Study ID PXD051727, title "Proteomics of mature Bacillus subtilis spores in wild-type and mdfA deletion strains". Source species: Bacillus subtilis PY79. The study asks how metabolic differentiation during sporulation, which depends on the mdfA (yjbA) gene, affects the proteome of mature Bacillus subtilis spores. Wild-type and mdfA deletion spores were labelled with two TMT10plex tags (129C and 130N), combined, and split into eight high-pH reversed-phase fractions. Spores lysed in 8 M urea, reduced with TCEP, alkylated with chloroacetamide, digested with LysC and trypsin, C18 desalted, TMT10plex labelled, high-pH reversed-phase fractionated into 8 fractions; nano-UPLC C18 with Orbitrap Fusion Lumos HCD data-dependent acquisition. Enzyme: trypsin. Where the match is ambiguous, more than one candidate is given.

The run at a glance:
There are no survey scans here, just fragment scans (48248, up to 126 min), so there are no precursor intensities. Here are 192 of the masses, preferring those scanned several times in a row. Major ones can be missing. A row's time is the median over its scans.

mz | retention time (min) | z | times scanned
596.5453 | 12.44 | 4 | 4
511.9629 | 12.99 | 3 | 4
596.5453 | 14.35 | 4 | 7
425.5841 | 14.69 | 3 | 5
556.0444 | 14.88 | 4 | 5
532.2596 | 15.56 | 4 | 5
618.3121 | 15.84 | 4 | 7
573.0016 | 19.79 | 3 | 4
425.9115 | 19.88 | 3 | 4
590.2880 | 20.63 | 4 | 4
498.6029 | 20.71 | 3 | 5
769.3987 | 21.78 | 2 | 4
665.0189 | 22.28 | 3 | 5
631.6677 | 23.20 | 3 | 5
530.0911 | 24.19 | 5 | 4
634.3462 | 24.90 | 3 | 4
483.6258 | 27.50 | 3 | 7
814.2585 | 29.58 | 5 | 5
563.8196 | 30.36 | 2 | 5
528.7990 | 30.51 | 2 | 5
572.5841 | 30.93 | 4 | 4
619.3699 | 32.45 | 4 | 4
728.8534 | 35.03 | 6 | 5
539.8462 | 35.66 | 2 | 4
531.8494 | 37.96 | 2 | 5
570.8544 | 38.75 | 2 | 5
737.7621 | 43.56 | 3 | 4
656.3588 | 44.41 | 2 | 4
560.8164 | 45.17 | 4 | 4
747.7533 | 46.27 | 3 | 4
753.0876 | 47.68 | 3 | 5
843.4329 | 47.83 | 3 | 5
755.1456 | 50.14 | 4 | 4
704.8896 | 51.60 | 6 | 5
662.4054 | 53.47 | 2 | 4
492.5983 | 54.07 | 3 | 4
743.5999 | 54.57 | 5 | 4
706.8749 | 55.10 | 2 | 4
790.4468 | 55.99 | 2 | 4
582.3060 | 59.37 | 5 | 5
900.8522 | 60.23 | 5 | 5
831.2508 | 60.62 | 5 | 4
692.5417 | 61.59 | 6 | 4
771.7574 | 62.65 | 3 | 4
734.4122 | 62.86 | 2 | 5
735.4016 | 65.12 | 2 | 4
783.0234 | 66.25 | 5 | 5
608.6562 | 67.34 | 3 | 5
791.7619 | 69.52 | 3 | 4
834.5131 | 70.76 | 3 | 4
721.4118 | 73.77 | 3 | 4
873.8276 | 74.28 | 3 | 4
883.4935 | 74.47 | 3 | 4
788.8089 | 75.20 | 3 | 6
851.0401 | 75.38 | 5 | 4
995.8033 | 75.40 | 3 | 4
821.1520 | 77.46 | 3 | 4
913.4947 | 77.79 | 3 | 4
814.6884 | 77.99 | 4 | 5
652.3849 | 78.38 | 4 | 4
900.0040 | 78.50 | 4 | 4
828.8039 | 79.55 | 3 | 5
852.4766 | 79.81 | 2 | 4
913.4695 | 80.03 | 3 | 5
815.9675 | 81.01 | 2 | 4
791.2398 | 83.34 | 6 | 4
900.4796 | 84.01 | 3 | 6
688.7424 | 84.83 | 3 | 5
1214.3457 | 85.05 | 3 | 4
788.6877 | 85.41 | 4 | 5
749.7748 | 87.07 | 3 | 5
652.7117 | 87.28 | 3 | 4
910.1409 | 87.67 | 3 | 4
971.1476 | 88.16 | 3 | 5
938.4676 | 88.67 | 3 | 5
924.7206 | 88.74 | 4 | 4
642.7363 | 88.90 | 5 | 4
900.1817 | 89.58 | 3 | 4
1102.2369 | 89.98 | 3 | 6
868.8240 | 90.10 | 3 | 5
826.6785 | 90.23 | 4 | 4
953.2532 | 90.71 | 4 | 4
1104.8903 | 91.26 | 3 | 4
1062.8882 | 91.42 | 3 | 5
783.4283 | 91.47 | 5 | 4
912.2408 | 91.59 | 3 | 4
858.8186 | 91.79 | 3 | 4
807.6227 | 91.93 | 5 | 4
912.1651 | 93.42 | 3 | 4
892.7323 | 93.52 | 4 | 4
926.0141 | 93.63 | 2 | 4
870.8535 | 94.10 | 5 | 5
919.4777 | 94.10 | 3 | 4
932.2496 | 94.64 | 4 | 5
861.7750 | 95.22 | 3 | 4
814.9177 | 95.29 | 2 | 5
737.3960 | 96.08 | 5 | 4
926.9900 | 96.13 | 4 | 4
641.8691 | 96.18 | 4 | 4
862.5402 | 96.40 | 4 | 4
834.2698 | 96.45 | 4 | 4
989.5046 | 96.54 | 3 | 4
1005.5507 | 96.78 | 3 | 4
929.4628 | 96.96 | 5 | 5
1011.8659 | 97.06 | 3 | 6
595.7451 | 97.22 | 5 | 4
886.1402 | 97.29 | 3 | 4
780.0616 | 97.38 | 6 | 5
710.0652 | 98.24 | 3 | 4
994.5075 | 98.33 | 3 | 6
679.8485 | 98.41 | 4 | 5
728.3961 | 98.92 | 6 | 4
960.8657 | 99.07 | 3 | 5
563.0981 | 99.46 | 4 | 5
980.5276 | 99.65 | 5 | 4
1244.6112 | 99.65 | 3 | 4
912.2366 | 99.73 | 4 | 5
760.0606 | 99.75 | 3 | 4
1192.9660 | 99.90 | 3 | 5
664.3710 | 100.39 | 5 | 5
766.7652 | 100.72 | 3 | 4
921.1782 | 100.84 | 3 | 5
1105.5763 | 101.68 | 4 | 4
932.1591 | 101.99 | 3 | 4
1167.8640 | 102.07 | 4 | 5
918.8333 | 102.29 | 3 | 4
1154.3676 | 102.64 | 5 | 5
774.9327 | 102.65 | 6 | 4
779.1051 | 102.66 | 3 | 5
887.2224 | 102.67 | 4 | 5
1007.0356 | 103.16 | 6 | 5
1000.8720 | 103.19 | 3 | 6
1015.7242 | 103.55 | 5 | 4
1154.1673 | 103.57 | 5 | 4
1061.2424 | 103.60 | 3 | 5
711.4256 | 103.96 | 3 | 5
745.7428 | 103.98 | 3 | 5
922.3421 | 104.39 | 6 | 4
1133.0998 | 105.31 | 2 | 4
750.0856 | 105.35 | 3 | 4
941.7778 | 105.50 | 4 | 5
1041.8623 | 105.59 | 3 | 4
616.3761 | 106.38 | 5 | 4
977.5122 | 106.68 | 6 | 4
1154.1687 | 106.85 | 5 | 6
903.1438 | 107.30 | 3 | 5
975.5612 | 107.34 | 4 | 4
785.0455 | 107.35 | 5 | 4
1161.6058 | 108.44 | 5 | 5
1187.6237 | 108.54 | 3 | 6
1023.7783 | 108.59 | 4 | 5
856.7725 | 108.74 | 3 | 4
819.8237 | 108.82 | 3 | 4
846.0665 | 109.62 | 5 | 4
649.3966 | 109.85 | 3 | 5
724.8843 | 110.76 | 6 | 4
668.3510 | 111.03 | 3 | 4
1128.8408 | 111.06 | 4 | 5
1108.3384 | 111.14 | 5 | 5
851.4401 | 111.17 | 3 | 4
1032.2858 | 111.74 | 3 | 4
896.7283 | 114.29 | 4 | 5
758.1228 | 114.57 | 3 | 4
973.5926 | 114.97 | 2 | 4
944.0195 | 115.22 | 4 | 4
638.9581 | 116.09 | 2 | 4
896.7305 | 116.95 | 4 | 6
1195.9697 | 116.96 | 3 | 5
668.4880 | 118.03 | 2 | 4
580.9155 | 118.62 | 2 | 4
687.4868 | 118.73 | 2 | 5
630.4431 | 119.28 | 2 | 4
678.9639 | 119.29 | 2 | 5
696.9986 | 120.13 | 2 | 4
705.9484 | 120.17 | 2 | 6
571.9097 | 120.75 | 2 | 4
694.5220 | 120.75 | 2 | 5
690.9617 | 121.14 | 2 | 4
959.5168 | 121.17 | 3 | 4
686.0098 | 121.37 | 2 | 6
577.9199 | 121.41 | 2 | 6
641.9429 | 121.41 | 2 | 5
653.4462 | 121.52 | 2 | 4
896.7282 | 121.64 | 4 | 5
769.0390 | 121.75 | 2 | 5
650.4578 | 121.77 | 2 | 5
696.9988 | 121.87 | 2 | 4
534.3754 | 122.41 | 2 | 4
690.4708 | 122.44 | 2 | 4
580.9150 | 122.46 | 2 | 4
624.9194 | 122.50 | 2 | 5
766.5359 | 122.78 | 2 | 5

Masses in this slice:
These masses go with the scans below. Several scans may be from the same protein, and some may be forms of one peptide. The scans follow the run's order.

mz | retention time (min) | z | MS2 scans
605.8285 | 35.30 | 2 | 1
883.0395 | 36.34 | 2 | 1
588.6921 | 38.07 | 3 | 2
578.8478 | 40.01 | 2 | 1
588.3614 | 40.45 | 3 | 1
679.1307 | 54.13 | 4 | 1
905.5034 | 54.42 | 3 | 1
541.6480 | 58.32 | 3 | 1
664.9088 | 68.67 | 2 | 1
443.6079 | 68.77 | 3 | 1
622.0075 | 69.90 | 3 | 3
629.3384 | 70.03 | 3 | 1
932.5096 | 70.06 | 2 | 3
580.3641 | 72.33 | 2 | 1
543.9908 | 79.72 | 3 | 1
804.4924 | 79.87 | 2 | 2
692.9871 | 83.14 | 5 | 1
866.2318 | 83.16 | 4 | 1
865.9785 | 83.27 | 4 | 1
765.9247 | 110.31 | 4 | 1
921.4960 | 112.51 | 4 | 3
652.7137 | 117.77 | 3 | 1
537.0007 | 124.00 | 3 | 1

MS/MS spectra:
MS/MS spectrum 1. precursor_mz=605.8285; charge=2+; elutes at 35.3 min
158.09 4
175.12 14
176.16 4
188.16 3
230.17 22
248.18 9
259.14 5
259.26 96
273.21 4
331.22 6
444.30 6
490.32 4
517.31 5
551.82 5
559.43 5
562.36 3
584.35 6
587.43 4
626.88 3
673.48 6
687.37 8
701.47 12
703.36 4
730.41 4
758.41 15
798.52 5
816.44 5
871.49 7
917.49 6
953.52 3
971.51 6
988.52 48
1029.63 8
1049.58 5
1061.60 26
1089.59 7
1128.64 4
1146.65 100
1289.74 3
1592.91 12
Interpreted peaks: 175.12: y1, 331.22: b1, 444.30: b2, 158.09: y1-NH3, 259.14: y2-NH3, 703.36: y6-CH4SO, 816.44: y7-CH4SO, 687.37: b4-CH4SO, 758.41: b5-CH4SO, 871.49: b6-CH4SO, 917.49: b6-H2O, 230.17: intact tag
Best hit: [+229.1629]-TIC[+57.0215]M[+15.9949]AITR
Confidence in the match: 0.90
Lower-ranked matches: none found
From: Probable N-acetyl-alpha-D-glucosaminyl L-malate deacetylase 2 (bshB2, O31857)

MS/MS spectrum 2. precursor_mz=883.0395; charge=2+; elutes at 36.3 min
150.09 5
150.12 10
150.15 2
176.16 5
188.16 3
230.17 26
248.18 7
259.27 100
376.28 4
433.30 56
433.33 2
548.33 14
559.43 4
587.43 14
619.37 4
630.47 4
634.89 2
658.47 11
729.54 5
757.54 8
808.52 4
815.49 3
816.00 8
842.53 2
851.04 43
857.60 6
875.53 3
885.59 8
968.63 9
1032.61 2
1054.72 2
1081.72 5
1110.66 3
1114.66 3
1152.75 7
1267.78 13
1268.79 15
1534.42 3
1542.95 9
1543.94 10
Interpreted peaks: 376.28: y1, 433.30: y2, 548.33: y3, 619.37: y4, 587.43: b1, 658.47: b2, 757.54: b3, 885.59: b4, 815.49: y6-CH4SO, 968.63: b5-CH4SO, 1081.72: b6-CH4SO, 1152.75: b7-CH4SO, 1267.78: b8-CH4SO, 559.43: a1, 630.47: a2, 729.54: a3, 857.60: a4, 230.17: intact tag, 1268.79: b8-CH4SO M+1
Best hit: [+229.1629]-K[+229.1629]AVQM[+15.9949]LAN[+0.9840]GK[+229.1629] picked at isotope +1
Confidence in the match: 0.90
Lower-ranked matches: none found
From: Glycine betaine transport ATP-binding protein OpuAA (opuAA, P46920)

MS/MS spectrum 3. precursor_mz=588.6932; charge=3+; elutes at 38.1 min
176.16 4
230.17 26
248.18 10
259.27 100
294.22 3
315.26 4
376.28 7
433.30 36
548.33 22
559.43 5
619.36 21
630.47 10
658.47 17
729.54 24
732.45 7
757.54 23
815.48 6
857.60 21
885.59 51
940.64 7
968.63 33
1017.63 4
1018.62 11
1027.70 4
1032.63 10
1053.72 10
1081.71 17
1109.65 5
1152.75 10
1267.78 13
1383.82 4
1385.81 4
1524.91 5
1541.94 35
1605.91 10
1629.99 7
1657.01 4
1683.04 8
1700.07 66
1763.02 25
Interpreted peaks: 376.28: y1, 433.30: y2, 548.33: y3, 619.36: y4, 732.45: y5, 294.22: b1^2, 658.47: b2, 757.54: b3, 885.59: b4, 1032.63: b5, 815.48: y6-CH4SO, 968.63: b5-CH4SO, 1081.71: b6-CH4SO, 1152.75: b7-CH4SO, 1267.78: b8-CH4SO, 559.43: a1, 630.47: a2, 729.54: a3, 857.60: a4, 230.17: intact tag
Best hit: [+229.1629]-K[+229.1629]AVQM[+15.9949]LAN[+0.9840]GK[+229.1629]
Confidence in the match: 0.99
Lower-ranked matches: none found
From: Glycine betaine transport ATP-binding protein OpuAA (opuAA, P46920)

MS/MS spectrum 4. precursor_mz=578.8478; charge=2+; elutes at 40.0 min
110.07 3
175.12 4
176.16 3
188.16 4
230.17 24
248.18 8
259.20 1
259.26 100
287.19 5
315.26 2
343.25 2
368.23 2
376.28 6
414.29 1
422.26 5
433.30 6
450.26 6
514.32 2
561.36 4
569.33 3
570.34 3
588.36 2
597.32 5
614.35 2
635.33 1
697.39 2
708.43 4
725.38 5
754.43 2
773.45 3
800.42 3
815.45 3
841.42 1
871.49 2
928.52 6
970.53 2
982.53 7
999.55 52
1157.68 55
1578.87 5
Interpreted peaks: 175.12: y1, 343.25: b1, 414.29: b2, 588.36: b4, 368.23: y3-NH3, 754.43: b6-H2O, 315.26: a1, 230.17: intact tag
Best hit: [+229.1629]-LASSPSPLR
Confidence in the match: 0.90
Lower-ranked matches: none found
From: Putative lipid kinase YtlR (ytlR, O34799)

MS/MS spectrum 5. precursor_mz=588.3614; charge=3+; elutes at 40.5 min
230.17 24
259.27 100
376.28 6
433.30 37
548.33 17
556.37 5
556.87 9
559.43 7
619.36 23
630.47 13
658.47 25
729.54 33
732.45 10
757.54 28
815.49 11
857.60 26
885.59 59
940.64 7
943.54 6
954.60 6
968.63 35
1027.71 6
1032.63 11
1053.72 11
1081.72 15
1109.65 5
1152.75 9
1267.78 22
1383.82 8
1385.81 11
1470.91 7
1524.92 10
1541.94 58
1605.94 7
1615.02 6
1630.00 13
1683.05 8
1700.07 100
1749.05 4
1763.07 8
Compared with scan 3, the neutral mass is about 1.00 Da lighter. Recurring here: scan 3's b2, b3, b4, b5, y1 and y2.
Interpreted peaks: 376.28: y1, 433.30: y2, 658.47: b2, 757.54: b3, 885.59: b4, 1032.63: b5, 968.63: b5-CH4SO, 1081.72: b6-CH4SO, 1152.75: b7-CH4SO, 559.43: a1, 630.47: a2, 729.54: a3, 857.60: a4, 230.17: intact tag
Best hit: [+229.1629]-K[+229.1629]AVQM[+15.9949]LANGK[+229.1629]
Confidence in the match: 0.50
Lower-ranked matches: none found
From: Glycine betaine transport ATP-binding protein OpuAA (opuAA, P46920), if the peptide is right

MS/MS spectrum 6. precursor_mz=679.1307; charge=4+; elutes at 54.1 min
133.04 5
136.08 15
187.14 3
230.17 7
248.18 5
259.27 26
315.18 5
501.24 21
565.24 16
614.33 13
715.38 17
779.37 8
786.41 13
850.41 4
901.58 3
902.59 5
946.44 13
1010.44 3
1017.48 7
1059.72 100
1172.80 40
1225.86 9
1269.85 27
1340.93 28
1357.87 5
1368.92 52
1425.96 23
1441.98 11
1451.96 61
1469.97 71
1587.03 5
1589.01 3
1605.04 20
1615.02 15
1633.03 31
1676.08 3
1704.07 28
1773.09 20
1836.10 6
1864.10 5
Interpreted peaks: 565.24: y5, 779.37: y7, 850.41: y8, 1010.44: y9, 1059.72: b3, 1172.80: b4, 1269.85: b5, 1368.92: b6, 1469.97: b7, 1633.03: b8, 1704.07: b9, 1864.10: b10, 315.18: y3-CH4SO, 501.24: y5-CH4SO, 614.33: y6-CH4SO, 715.38: y7-CH4SO, 786.41: y8-CH4SO, 946.44: y9-CH4SO, 1017.48: y10-CH4SO, 1451.96: b7-H2O, 1615.02: b8-H2O, 1340.93: a6, 1441.98: a7, 1605.04: a8, 1676.08: a9, 1836.10: a10, 133.04: immonium C(cam), 136.08: immonium Y, 230.17: intact tag
Best hit: [+229.1629]-K[+229.1629]K[+229.1629]DIPVTYAC[+57.0215]ATLGEM[+15.9949]GR
Confidence in the match: 0.99
Lower-ranked matches: none found
From: Probable N-acetyl-alpha-D-glucosaminyl L-malate deacetylase 2 (bshB2, O31857)

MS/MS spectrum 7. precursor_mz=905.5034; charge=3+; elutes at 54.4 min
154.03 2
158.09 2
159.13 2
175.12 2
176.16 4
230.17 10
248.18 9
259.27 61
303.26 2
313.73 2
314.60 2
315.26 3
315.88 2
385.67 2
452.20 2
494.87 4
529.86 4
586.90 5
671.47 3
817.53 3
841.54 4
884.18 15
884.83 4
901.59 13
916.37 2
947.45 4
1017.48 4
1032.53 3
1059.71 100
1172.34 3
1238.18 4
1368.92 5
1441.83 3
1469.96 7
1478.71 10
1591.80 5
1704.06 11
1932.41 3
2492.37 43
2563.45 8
Interpreted peaks: 175.12: y1, 1059.71: b3, 586.90: b4^2, 1368.92: b6, 1469.96: b7, 1704.06: b9, 158.09: y1-NH3, 1017.48: y10-CH4SO, 230.17: intact tag
Best hit: [+229.1629]-K[+229.1629]K[+229.1629]DIPVTYAC[+57.0215]ATLGEM[+15.9949]GR picked at isotope +1
Confidence in the match: 0.70
Lower-ranked matches: none found
From: Probable N-acetyl-alpha-D-glucosaminyl L-malate deacetylase 2 (bshB2, O31857), if the peptide is right

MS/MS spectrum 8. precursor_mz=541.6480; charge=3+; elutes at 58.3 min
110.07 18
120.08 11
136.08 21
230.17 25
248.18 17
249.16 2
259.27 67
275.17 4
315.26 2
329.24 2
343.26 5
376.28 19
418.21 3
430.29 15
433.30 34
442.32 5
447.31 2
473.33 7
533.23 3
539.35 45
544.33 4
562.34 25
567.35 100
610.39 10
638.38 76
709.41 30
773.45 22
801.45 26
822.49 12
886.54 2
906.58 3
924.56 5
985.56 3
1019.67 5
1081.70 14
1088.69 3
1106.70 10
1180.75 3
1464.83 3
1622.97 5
Interpreted peaks: 376.28: y1, 433.30: y2, 562.34: y3, 709.41: y4, 822.49: y5, 985.56: y6, 343.26: b1, 430.29: b2, 567.35: b3, 638.38: b4, 801.45: b5, 544.33: y3-H2O, 275.17: b3-H2O^2, 315.26: a1, 539.35: a3, 610.39: a4, 773.45: a5, 110.07: immonium H, 120.08: immonium F, 136.08: immonium Y, 230.17: intact tag
Best hit: [+229.1629]-LSHAYLFEGK[+229.1629]
Confidence in the match: 0.99
Lower-ranked matches: none found
From: DNA polymerase III subunit delta' (holB, P37540)

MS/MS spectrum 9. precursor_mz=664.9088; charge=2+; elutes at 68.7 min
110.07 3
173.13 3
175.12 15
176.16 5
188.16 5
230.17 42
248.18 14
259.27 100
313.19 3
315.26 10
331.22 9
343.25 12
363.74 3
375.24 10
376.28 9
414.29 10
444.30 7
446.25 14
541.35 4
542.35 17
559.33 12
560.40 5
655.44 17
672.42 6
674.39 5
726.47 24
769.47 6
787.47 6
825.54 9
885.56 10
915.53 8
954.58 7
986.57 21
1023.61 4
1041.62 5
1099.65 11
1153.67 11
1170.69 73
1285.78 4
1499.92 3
Interpreted peaks: 175.12: y1, 375.24: y3, 674.39: y6, 787.47: y7, 915.53: y8, 986.57: y9, 343.25: b1, 414.29: b2, 542.35: b3, 655.44: b4, 726.47: b5, 825.54: b6, 954.58: b7, 1041.62: b8, 1023.61: b8-H2O, 315.26: a1, 313.19: AQL internal, 230.17: intact tag
Best hit: [+229.1629]-LAQLAVESIR
Confidence in the match: 0.99
Lower-ranked matches: none found
From: NH(3)-dependent NAD(+) synthetase (nadE, P08164)

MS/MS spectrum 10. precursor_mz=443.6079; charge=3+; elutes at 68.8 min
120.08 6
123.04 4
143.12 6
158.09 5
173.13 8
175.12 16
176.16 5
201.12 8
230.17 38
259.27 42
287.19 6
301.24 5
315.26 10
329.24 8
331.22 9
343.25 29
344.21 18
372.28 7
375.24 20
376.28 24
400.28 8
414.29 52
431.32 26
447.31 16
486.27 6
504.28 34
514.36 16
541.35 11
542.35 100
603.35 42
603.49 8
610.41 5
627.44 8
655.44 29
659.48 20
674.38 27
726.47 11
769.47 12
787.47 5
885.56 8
Same neutral mass as scan 9, in a different charge state and at about the same time. Shared peaks include that scan's b2, b3, b4, b5, y1, y3, y6 and y7.
Interpreted peaks: 175.12: y1, 375.24: y3, 504.28: y4, 603.35: y5, 674.38: y6, 787.47: y7, 343.25: b1, 414.29: b2, 542.35: b3, 655.44: b4, 726.47: b5, 158.09: y1-NH3, 486.27: y4-H2O, 315.26: a1, 514.36: a3, 627.44: a4, 173.13: SI-CO internal, 201.12: SI internal, 230.17: intact tag
Best hit: [+229.1629]-LAQLAVESIR
Confidence in the match: 0.99
Lower-ranked matches: none found
From: NH(3)-dependent NAD(+) synthetase (nadE, P08164)

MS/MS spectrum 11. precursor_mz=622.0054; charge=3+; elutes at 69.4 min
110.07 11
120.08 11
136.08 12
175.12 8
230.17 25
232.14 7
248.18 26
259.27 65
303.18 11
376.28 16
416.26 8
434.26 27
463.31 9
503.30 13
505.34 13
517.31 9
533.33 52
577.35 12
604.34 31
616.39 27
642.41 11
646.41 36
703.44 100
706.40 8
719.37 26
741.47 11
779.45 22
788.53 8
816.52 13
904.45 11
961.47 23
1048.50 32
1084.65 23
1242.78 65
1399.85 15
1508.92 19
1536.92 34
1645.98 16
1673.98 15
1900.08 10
Interpreted peaks: 175.12: y1, 232.14: y2, 303.18: y3, 416.26: y4, 517.31: y5, 604.34: y6, 719.37: y7, 904.45: y9, 961.47: y10, 1048.50: y11, 434.26: b2, 533.33: b3, 646.41: b4, 703.44: b5, 816.52: b6, 505.34: a3, 788.53: a6, 120.08: immonium F, 230.17: intact tag
Best hit: [+229.1629]-GFVLGISGGQDSTLAGR
Confidence in the match: 0.90
Lower-ranked matches: none found
From: NH(3)-dependent NAD(+) synthetase (nadE, P08164)
Apparently also in the isolation window: [+229.1629]-TATIYMTFENSK[+229.1629] [z=3] - 376.28: y1, 463.31: y2, 503.30: b3, 577.35: y3, 616.39: b4, 706.40: y4, 779.45: b5

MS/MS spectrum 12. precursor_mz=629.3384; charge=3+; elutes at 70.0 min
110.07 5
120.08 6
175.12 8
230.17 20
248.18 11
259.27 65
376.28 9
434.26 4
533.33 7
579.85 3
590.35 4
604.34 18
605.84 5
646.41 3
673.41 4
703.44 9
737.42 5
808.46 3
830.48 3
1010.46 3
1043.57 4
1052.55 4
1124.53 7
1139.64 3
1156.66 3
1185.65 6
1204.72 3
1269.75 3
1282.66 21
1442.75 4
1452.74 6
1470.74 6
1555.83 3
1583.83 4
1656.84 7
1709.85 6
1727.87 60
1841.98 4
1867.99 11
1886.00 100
Relative to scan 11, this peptide measures about 22.00 Da heavier. Recurring here: scan 11's b2, b3, b4, b5, y1 and y6.
Interpreted peaks: 175.12: y1, 604.34: y6, 1452.74: y15, 434.26: b2, 533.33: b3, 646.41: b4, 703.44: b5, 1282.66: b11, 1470.74: b13, 1583.83: b14, 1442.75: a13, 1555.83: a14, 1886.00: prec, 120.08: immonium F, 230.17: intact tag
Best hit: [+229.1629]-GFVLGISGGQDSTLAGR with a sodium ion in place of a proton (+21.982 Da) (unlocalised)
Confidence in the match: 0.90
Lower-ranked matches: none found
From: NH(3)-dependent NAD(+) synthetase (nadE, P08164)

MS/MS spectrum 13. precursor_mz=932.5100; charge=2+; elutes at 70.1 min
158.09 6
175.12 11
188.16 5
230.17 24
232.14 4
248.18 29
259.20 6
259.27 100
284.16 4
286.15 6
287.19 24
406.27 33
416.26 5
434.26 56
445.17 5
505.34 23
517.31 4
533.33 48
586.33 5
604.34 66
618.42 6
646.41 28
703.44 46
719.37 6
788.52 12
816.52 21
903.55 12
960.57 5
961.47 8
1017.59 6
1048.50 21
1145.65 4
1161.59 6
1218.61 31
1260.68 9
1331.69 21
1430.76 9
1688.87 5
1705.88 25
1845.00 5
The same neutral mass as scan 11, in a different charge state. The peaks in common include that scan's y1, y2, y4, y5, y6, y7, y10 and y11.
Interpreted peaks: 175.12: y1, 232.14: y2, 416.26: y4, 517.31: y5, 604.34: y6, 719.37: y7, 961.47: y10, 1048.50: y11, 1161.59: y12, 1218.61: y13, 1331.69: y14, 1430.76: y15, 287.19: b1, 434.26: b2, 533.33: b3, 646.41: b4, 703.44: b5, 816.52: b6, 903.55: b7, 960.57: b8, 1017.59: b9, 1145.65: b10, 1260.68: b11, 158.09: y1-NH3, 286.15: y3-NH3, 586.33: y6-H2O, 259.20: a1, 406.27: a2, 505.34: a3, 618.42: a4, 788.52: a6, 230.17: intact tag
Best hit: [+229.1629]-GFVLGISGGQDSTLAGR
Confidence in the match: 0.99
Lower-ranked matches: none found
From: NH(3)-dependent NAD(+) synthetase (nadE, P08164)

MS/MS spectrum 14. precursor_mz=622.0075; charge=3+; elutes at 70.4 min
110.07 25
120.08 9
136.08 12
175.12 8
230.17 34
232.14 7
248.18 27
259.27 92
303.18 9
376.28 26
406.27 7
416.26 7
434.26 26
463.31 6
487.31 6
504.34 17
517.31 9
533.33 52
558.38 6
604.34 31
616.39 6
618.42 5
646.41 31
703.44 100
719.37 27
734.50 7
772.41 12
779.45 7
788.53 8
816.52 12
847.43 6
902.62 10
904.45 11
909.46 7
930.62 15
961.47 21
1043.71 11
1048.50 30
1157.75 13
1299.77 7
The same neutral mass as scan 13, at another charge and at about the same time. Recurring here: scan 13's y1, y2, y4, y5, y6, y7, y10 and y11.
Interpreted peaks: 175.12: y1, 232.14: y2, 303.18: y3, 416.26: y4, 517.31: y5, 604.34: y6, 719.37: y7, 847.43: y8, 904.45: y9, 961.47: y10, 1048.50: y11, 434.26: b2, 533.33: b3, 646.41: b4, 703.44: b5, 816.52: b6, 406.27: a2, 618.42: a4, 788.53: a6, 120.08: immonium F, 230.17: intact tag
Best hit: [+229.1629]-GFVLGISGGQDSTLAGR
Confidence in the match: 0.99
Lower-ranked matches: none found
From: NH(3)-dependent NAD(+) synthetase (nadE, P08164)

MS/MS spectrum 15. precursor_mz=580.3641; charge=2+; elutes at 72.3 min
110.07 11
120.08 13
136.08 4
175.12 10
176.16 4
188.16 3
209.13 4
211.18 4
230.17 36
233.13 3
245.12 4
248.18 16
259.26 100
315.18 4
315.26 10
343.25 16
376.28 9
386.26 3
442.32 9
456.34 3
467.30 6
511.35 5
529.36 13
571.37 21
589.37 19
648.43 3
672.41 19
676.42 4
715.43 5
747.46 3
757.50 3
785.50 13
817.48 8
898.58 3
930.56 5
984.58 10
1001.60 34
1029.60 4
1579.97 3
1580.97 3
Interpreted peaks: 175.12: y1, 589.37: y5, 817.48: y7, 343.25: b1, 456.34: b2, 571.37: b3, 672.41: b4, 785.50: b5, 898.58: b6, 245.12: y2-NH3, 315.26: a1, 757.50: a5, 230.17: intact tag
Best hit: [+229.1629]-LLDTIISR
Confidence in the match: 0.99
Lower-ranked matches: none found
From: DNA polymerase III subunit delta' (holB, P37540)

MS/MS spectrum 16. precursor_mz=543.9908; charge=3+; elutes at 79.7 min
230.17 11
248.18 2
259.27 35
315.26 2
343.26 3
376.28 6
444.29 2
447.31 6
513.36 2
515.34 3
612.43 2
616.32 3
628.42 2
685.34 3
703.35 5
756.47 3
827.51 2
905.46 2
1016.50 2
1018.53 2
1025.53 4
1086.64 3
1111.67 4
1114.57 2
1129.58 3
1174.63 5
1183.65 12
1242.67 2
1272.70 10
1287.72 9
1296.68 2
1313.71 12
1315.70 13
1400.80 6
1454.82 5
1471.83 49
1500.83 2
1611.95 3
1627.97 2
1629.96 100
Interpreted peaks: 376.28: y1, 447.31: y2, 905.46: y6, 1174.63: y9, 1287.72: y10, 343.26: b1, 513.36: b3, 612.43: b4, 1183.65: b9, 315.26: a1, 1629.96: prec, 230.17: intact tag
Best hit: [+229.1629]-LLGVIYASDAK[+229.1629], carrying a sodium ion in place of a proton (+21.982 Da) at an undetermined site
Confidence in the match: 0.40
Lower-ranked matches: none found
From: Glycine betaine transport ATP-binding protein OpuAA (opuAA, P46920), if the peptide is right

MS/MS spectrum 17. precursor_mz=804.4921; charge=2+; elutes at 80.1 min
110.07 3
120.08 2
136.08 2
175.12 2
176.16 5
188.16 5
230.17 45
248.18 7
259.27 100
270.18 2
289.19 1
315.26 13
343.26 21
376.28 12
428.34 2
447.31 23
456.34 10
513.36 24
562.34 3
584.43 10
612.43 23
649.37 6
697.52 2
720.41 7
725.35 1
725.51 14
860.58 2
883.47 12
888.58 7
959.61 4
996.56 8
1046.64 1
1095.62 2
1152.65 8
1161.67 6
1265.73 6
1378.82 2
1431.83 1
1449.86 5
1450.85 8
Interpreted peaks: 376.28: y1, 447.31: y2, 562.34: y3, 649.37: y4, 720.41: y5, 883.47: y6, 996.56: y7, 1095.62: y8, 1152.65: y9, 1265.73: y10, 343.26: b1, 456.34: b2, 513.36: b3, 612.43: b4, 725.51: b5, 888.58: b6, 959.61: b7, 1046.64: b8, 1161.67: b9, 315.26: a1, 428.34: a2, 584.43: a4, 697.52: a5, 860.58: a6, 270.18: LGV internal, 136.08: immonium Y, 230.17: intact tag
Best hit: [+229.1629]-LLGVIYASDAK[+229.1629]
Confidence in the match: 0.99
Lower-ranked matches: none found
From: Glycine betaine transport ATP-binding protein OpuAA (opuAA, P46920)

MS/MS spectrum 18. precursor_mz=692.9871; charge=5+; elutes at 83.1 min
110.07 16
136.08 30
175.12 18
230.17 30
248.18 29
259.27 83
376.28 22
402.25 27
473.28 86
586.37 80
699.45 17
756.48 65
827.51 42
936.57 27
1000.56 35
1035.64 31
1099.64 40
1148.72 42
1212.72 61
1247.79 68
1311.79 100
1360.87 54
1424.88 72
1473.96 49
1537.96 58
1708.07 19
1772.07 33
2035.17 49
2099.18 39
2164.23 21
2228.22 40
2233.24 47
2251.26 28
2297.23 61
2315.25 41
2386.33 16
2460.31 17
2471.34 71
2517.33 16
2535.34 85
Interpreted peaks: 175.12: y1, 402.25: y3, 473.28: y4, 586.37: y5, 699.45: y6, 756.48: y7, 827.51: y8, 1000.56: b4, 1099.64: b5, 1212.72: b6, 1311.79: b7, 1424.88: b8, 1537.96: b9, 1772.07: b11, 2099.18: b14, 2228.22: b15, 2315.25: b16, 2535.34: b18, 936.57: b4-CH4SO, 1035.64: b5-CH4SO, 1148.72: b6-CH4SO, 1247.79: b7-CH4SO, 1360.87: b8-CH4SO, 1473.96: b9-CH4SO, 1708.07: b11-CH4SO, 2035.17: b14-CH4SO, 2164.23: b15-CH4SO, 2251.26: b16-CH4SO, 2297.23: b16-H2O, 2460.31: b17-H2O, 2471.34: b18-CH4SO, 2517.33: b18-H2O, 110.07: immonium H, 136.08: immonium Y, 230.17: intact tag
Best hit: [+229.1629]-M[+15.9949]K[+229.1629]EHVLVILPHPDDESYGVAGLIALNR
Confidence in the match: 0.98
Lower-ranked matches: none found
From: Probable N-acetyl-alpha-D-glucosaminyl L-malate deacetylase 2 (bshB2, O31857)

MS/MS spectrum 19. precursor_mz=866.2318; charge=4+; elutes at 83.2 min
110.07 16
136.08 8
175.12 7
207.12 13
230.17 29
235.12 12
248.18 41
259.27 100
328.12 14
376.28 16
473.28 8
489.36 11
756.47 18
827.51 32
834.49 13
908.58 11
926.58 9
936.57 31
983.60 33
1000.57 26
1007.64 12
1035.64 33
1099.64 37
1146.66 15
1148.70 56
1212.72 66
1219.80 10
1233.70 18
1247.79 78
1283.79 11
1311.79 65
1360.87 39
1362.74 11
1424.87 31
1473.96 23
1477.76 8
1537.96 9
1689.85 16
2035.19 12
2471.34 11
Interpreted peaks: 175.12: y1, 473.28: y4, 756.47: y7, 827.51: y8, 926.58: y9, 983.60: y10, 1146.66: y11, 1233.70: y12, 1362.74: y13, 1477.76: y14, 1689.85: y16, 1000.57: b4, 1099.64: b5, 1212.72: b6, 1311.79: b7, 1424.87: b8, 1537.96: b9, 936.57: b4-CH4SO, 1035.64: b5-CH4SO, 1247.79: b7-CH4SO, 1360.87: b8-CH4SO, 1473.96: b9-CH4SO, 2035.19: b14-CH4SO, 2471.34: b18-CH4SO, 1283.79: a7, 207.12: PH-CO internal, 235.12: PH internal, 328.12: PDD internal, 110.07: immonium H, 136.08: immonium Y, 230.17: intact tag
Best hit: [+229.1629]-M[+15.9949]K[+229.1629]EHVLVILPHPDDESYGVAGLIALNR picked at isotope +1
Confidence in the match: 0.95
Lower-ranked matches: none found
From: Probable N-acetyl-alpha-D-glucosaminyl L-malate deacetylase 2 (bshB2, O31857)

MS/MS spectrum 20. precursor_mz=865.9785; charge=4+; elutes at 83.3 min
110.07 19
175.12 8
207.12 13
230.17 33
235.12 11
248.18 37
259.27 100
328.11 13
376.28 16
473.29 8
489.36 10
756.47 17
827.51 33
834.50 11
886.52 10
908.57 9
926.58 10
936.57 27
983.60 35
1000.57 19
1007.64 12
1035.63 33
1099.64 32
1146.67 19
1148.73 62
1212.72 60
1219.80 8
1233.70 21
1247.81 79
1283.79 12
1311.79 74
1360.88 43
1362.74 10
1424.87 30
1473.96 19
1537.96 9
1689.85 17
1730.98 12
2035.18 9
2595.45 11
The same neutral mass as scan 18, at another charge and at about the same time. Shared peaks include scan 18's b6, b7, b8, b9, y1, y4, y7 and y8.
Interpreted peaks: 175.12: y1, 473.29: y4, 756.47: y7, 827.51: y8, 926.58: y9, 983.60: y10, 1146.67: y11, 1233.70: y12, 1362.74: y13, 1689.85: y16, 1000.57: b4, 1099.64: b5, 1212.72: b6, 1311.79: b7, 1424.87: b8, 1537.96: b9, 936.57: b4-CH4SO, 1035.63: b5-CH4SO, 1148.73: b6-CH4SO, 1360.88: b8-CH4SO, 1473.96: b9-CH4SO, 2035.18: b14-CH4SO, 1283.79: a7, 207.12: PH-CO internal, 235.12: PH internal, 328.11: PDD internal, 110.07: immonium H, 230.17: intact tag
Best hit: [+229.1629]-M[+15.9949]K[+229.1629]EHVLVILPHPDDESYGVAGLIALNR
Confidence in the match: 0.99
Lower-ranked matches: none found
From: Probable N-acetyl-alpha-D-glucosaminyl L-malate deacetylase 2 (bshB2, O31857)

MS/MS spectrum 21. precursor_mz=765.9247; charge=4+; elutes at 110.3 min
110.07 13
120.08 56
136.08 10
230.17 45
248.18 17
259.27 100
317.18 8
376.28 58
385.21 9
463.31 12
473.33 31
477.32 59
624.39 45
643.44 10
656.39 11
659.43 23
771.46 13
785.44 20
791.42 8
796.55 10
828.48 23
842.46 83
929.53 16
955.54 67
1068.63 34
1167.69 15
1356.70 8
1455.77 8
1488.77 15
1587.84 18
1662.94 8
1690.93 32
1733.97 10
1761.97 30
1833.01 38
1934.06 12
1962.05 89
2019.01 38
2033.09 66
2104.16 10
Interpreted peaks: 376.28: y1, 477.32: y2, 624.39: y3, 771.46: y4, 828.48: y5, 929.53: y6, 656.39: b5, 785.44: b6, 842.46: b7, 955.54: b8, 1068.63: b9, 1167.69: b10, 1690.93: b15, 1761.97: b16, 1833.01: b17, 1962.05: b18, 2033.09: b19, 1662.94: a15, 1733.97: a16, 1934.06: a18, 110.07: immonium H, 120.08: immonium F, 230.17: intact tag
Best hit: [+229.1629]-AIGGQEGLLVLGTDHAAEAVTGFFTK[+229.1629]
Confidence in the match: 0.99
Lower-ranked matches: none found
From: NH(3)-dependent NAD(+) synthetase (nadE, P08164)

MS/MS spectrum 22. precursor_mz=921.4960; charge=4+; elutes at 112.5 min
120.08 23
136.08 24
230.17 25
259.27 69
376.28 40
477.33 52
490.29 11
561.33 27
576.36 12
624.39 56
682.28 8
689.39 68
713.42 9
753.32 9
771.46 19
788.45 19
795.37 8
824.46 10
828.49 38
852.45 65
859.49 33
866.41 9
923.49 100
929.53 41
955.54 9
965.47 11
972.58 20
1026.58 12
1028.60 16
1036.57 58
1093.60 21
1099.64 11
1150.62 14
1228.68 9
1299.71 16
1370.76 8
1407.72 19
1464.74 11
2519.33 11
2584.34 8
Compared with scan 21, this peptide measures about 622.29 Da heavier. Recurring here: that scan's y1, y2, y3, y4, y5 and y6. Moved by the same mass: that scan's b6 to 1407.72 (b11 here), b7 to 1464.74 (b12 here), b18 to 2584.34 (b23 here).
Interpreted peaks: 376.28: y1, 477.33: y2, 624.39: y3, 771.46: y4, 828.49: y5, 929.53: y6, 1028.60: y7, 1099.64: y8, 1228.68: y9, 1299.71: y10, 1370.76: y11, 490.29: b2, 561.33: b3, 689.39: b4, 852.45: b5, 923.49: b6, 1036.57: b7, 1093.60: b8, 1150.62: b9, 1407.72: b11, 1464.74: b12, 2584.34: b23, 788.45: b5-CH4SO, 859.49: b6-CH4SO, 972.58: b7-CH4SO, 824.46: a5, 120.08: immonium F, 136.08: immonium Y, 230.17: intact tag
Best hit: [+229.1629]-M[+15.9949]IAQYAIGGQEGLLVLGTDHAAEAVTGFFTK[+229.1629]
Confidence in the match: 0.99
Lower-ranked matches: none found
From: NH(3)-dependent NAD(+) synthetase (nadE, P08164)

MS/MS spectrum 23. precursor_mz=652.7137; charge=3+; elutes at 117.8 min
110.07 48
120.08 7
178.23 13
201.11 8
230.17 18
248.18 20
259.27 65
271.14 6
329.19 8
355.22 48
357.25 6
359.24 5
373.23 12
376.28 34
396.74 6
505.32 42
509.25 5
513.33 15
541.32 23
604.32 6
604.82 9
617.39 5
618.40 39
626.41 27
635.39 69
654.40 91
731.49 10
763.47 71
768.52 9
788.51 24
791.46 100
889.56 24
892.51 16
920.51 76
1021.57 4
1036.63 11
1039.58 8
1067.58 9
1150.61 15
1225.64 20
Interpreted peaks: no assignments
Best hit: unknown

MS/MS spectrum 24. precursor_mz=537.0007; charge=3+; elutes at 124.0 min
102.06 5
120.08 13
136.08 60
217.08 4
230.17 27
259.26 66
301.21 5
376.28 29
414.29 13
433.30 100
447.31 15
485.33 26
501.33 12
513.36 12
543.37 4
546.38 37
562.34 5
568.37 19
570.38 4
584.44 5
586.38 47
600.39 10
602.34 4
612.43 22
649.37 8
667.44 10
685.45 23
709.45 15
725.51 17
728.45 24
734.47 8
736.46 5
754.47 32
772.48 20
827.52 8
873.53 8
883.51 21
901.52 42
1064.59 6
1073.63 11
Interpreted peaks: 376.28: y1, 447.31: y2, 562.34: y3, 649.37: y4, 513.36: b3, 612.43: b4, 725.51: b5, 584.44: a4, 136.08: immonium Y, 230.17: intact tag
Best hit: [+229.1629]-LLGVIYASDAK[+229.1629] picked at isotope +1
Confidence in the match: 0.99
Lower-ranked matches: none found
From: Glycine betaine transport ATP-binding protein OpuAA (opuAA, P46920)

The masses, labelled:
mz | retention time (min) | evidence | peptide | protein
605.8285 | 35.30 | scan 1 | [+229.1629]-TIC[+57.0215]M[+15.9949]AITR | bshB2
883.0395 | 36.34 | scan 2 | [+229.1629]-K[+229.1629]AVQM[+15.9949]LAN[+0.9840]GK[+229.1629] picked at isotope +1 | opuAA
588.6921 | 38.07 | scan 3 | [+229.1629]-K[+229.1629]AVQM[+15.9949]LAN[+0.9840]GK[+229.1629] | opuAA
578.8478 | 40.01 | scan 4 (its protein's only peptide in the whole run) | [+229.1629]-LASSPSPLR | ytlR (rests on one peptide)
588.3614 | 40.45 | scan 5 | [+229.1629]-K[+229.1629]AVQM[+15.9949]LANGK[+229.1629] (uncertain) | opuAA, if the peptide is right
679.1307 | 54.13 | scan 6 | [+229.1629]-K[+229.1629]K[+229.1629]DIPVTYAC[+57.0215]ATLGEM[+15.9949]GR | bshB2
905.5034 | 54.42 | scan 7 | [+229.1629]-K[+229.1629]K[+229.1629]DIPVTYAC[+57.0215]ATLGEM[+15.9949]GR picked at isotope +1 (uncertain) | bshB2, if the peptide is right
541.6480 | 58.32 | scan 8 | [+229.1629]-LSHAYLFEGK[+229.1629] | holB
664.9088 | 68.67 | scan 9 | [+229.1629]-LAQLAVESIR | nadE
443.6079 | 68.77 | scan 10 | [+229.1629]-LAQLAVESIR | nadE
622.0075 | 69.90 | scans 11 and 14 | [+229.1629]-GFVLGISGGQDSTLAGR | nadE
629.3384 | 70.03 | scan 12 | [+229.1629]-GFVLGISGGQDSTLAGR plus a sodium ion in place of a proton (+21.982 Da), site not determined | nadE
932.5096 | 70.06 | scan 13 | [+229.1629]-GFVLGISGGQDSTLAGR | nadE
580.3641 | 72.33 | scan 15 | [+229.1629]-LLDTIISR | holB
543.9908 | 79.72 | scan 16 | [+229.1629]-LLGVIYASDAK[+229.1629] plus a sodium ion in place of a proton (+21.982 Da), site not determined (only a guess) | opuAA, if the peptide is right
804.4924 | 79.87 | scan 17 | [+229.1629]-LLGVIYASDAK[+229.1629] | opuAA
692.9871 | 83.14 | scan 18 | [+229.1629]-M[+15.9949]K[+229.1629]EHVLVILPHPDDESYGVAGLIALNR | bshB2
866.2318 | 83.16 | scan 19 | [+229.1629]-M[+15.9949]K[+229.1629]EHVLVILPHPDDESYGVAGLIALNR picked at isotope +1 | bshB2
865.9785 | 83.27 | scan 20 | [+229.1629]-M[+15.9949]K[+229.1629]EHVLVILPHPDDESYGVAGLIALNR | bshB2
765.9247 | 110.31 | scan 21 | [+229.1629]-AIGGQEGLLVLGTDHAAEAVTGFFTK[+229.1629] | nadE
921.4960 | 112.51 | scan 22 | [+229.1629]-M[+15.9949]IAQYAIGGQEGLLVLGTDHAAEAVTGFFTK[+229.1629] | nadE
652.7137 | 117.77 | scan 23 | unknown | -
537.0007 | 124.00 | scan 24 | [+229.1629]-LLGVIYASDAK[+229.1629] picked at isotope +1 | opuAA

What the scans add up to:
- Scans 1, 6, 18, 19 and 20: 3 peptides of Probable N-acetyl-alpha-D-glucosaminyl L-malate deacetylase 2 (bshB2, O31857). These scans cover residues 1-45 and 147-154 of its 221 residues. Scan 7 may belong here too.
- Scans 2, 3, 17 and 24: 2 peptides of Glycine betaine transport ATP-binding protein OpuAA (opuAA, P46920). These scans cover residues 25-34 and 321-331 of its 418 residues. Scans 5 and 16 may belong here too.
- Scans 8 and 15: 2 peptides of DNA polymerase III subunit delta' (holB, P37540). These scans cover residues 28-37 and 153-160 of its 329 residues.
- Scans 9, 10, 11, 12, 13, 14, 21 and 22: 4 peptides of NH(3)-dependent NAD(+) synthetase (nadE, P08164). These scans cover residues 41-67 and 141-171 of its 272 residues.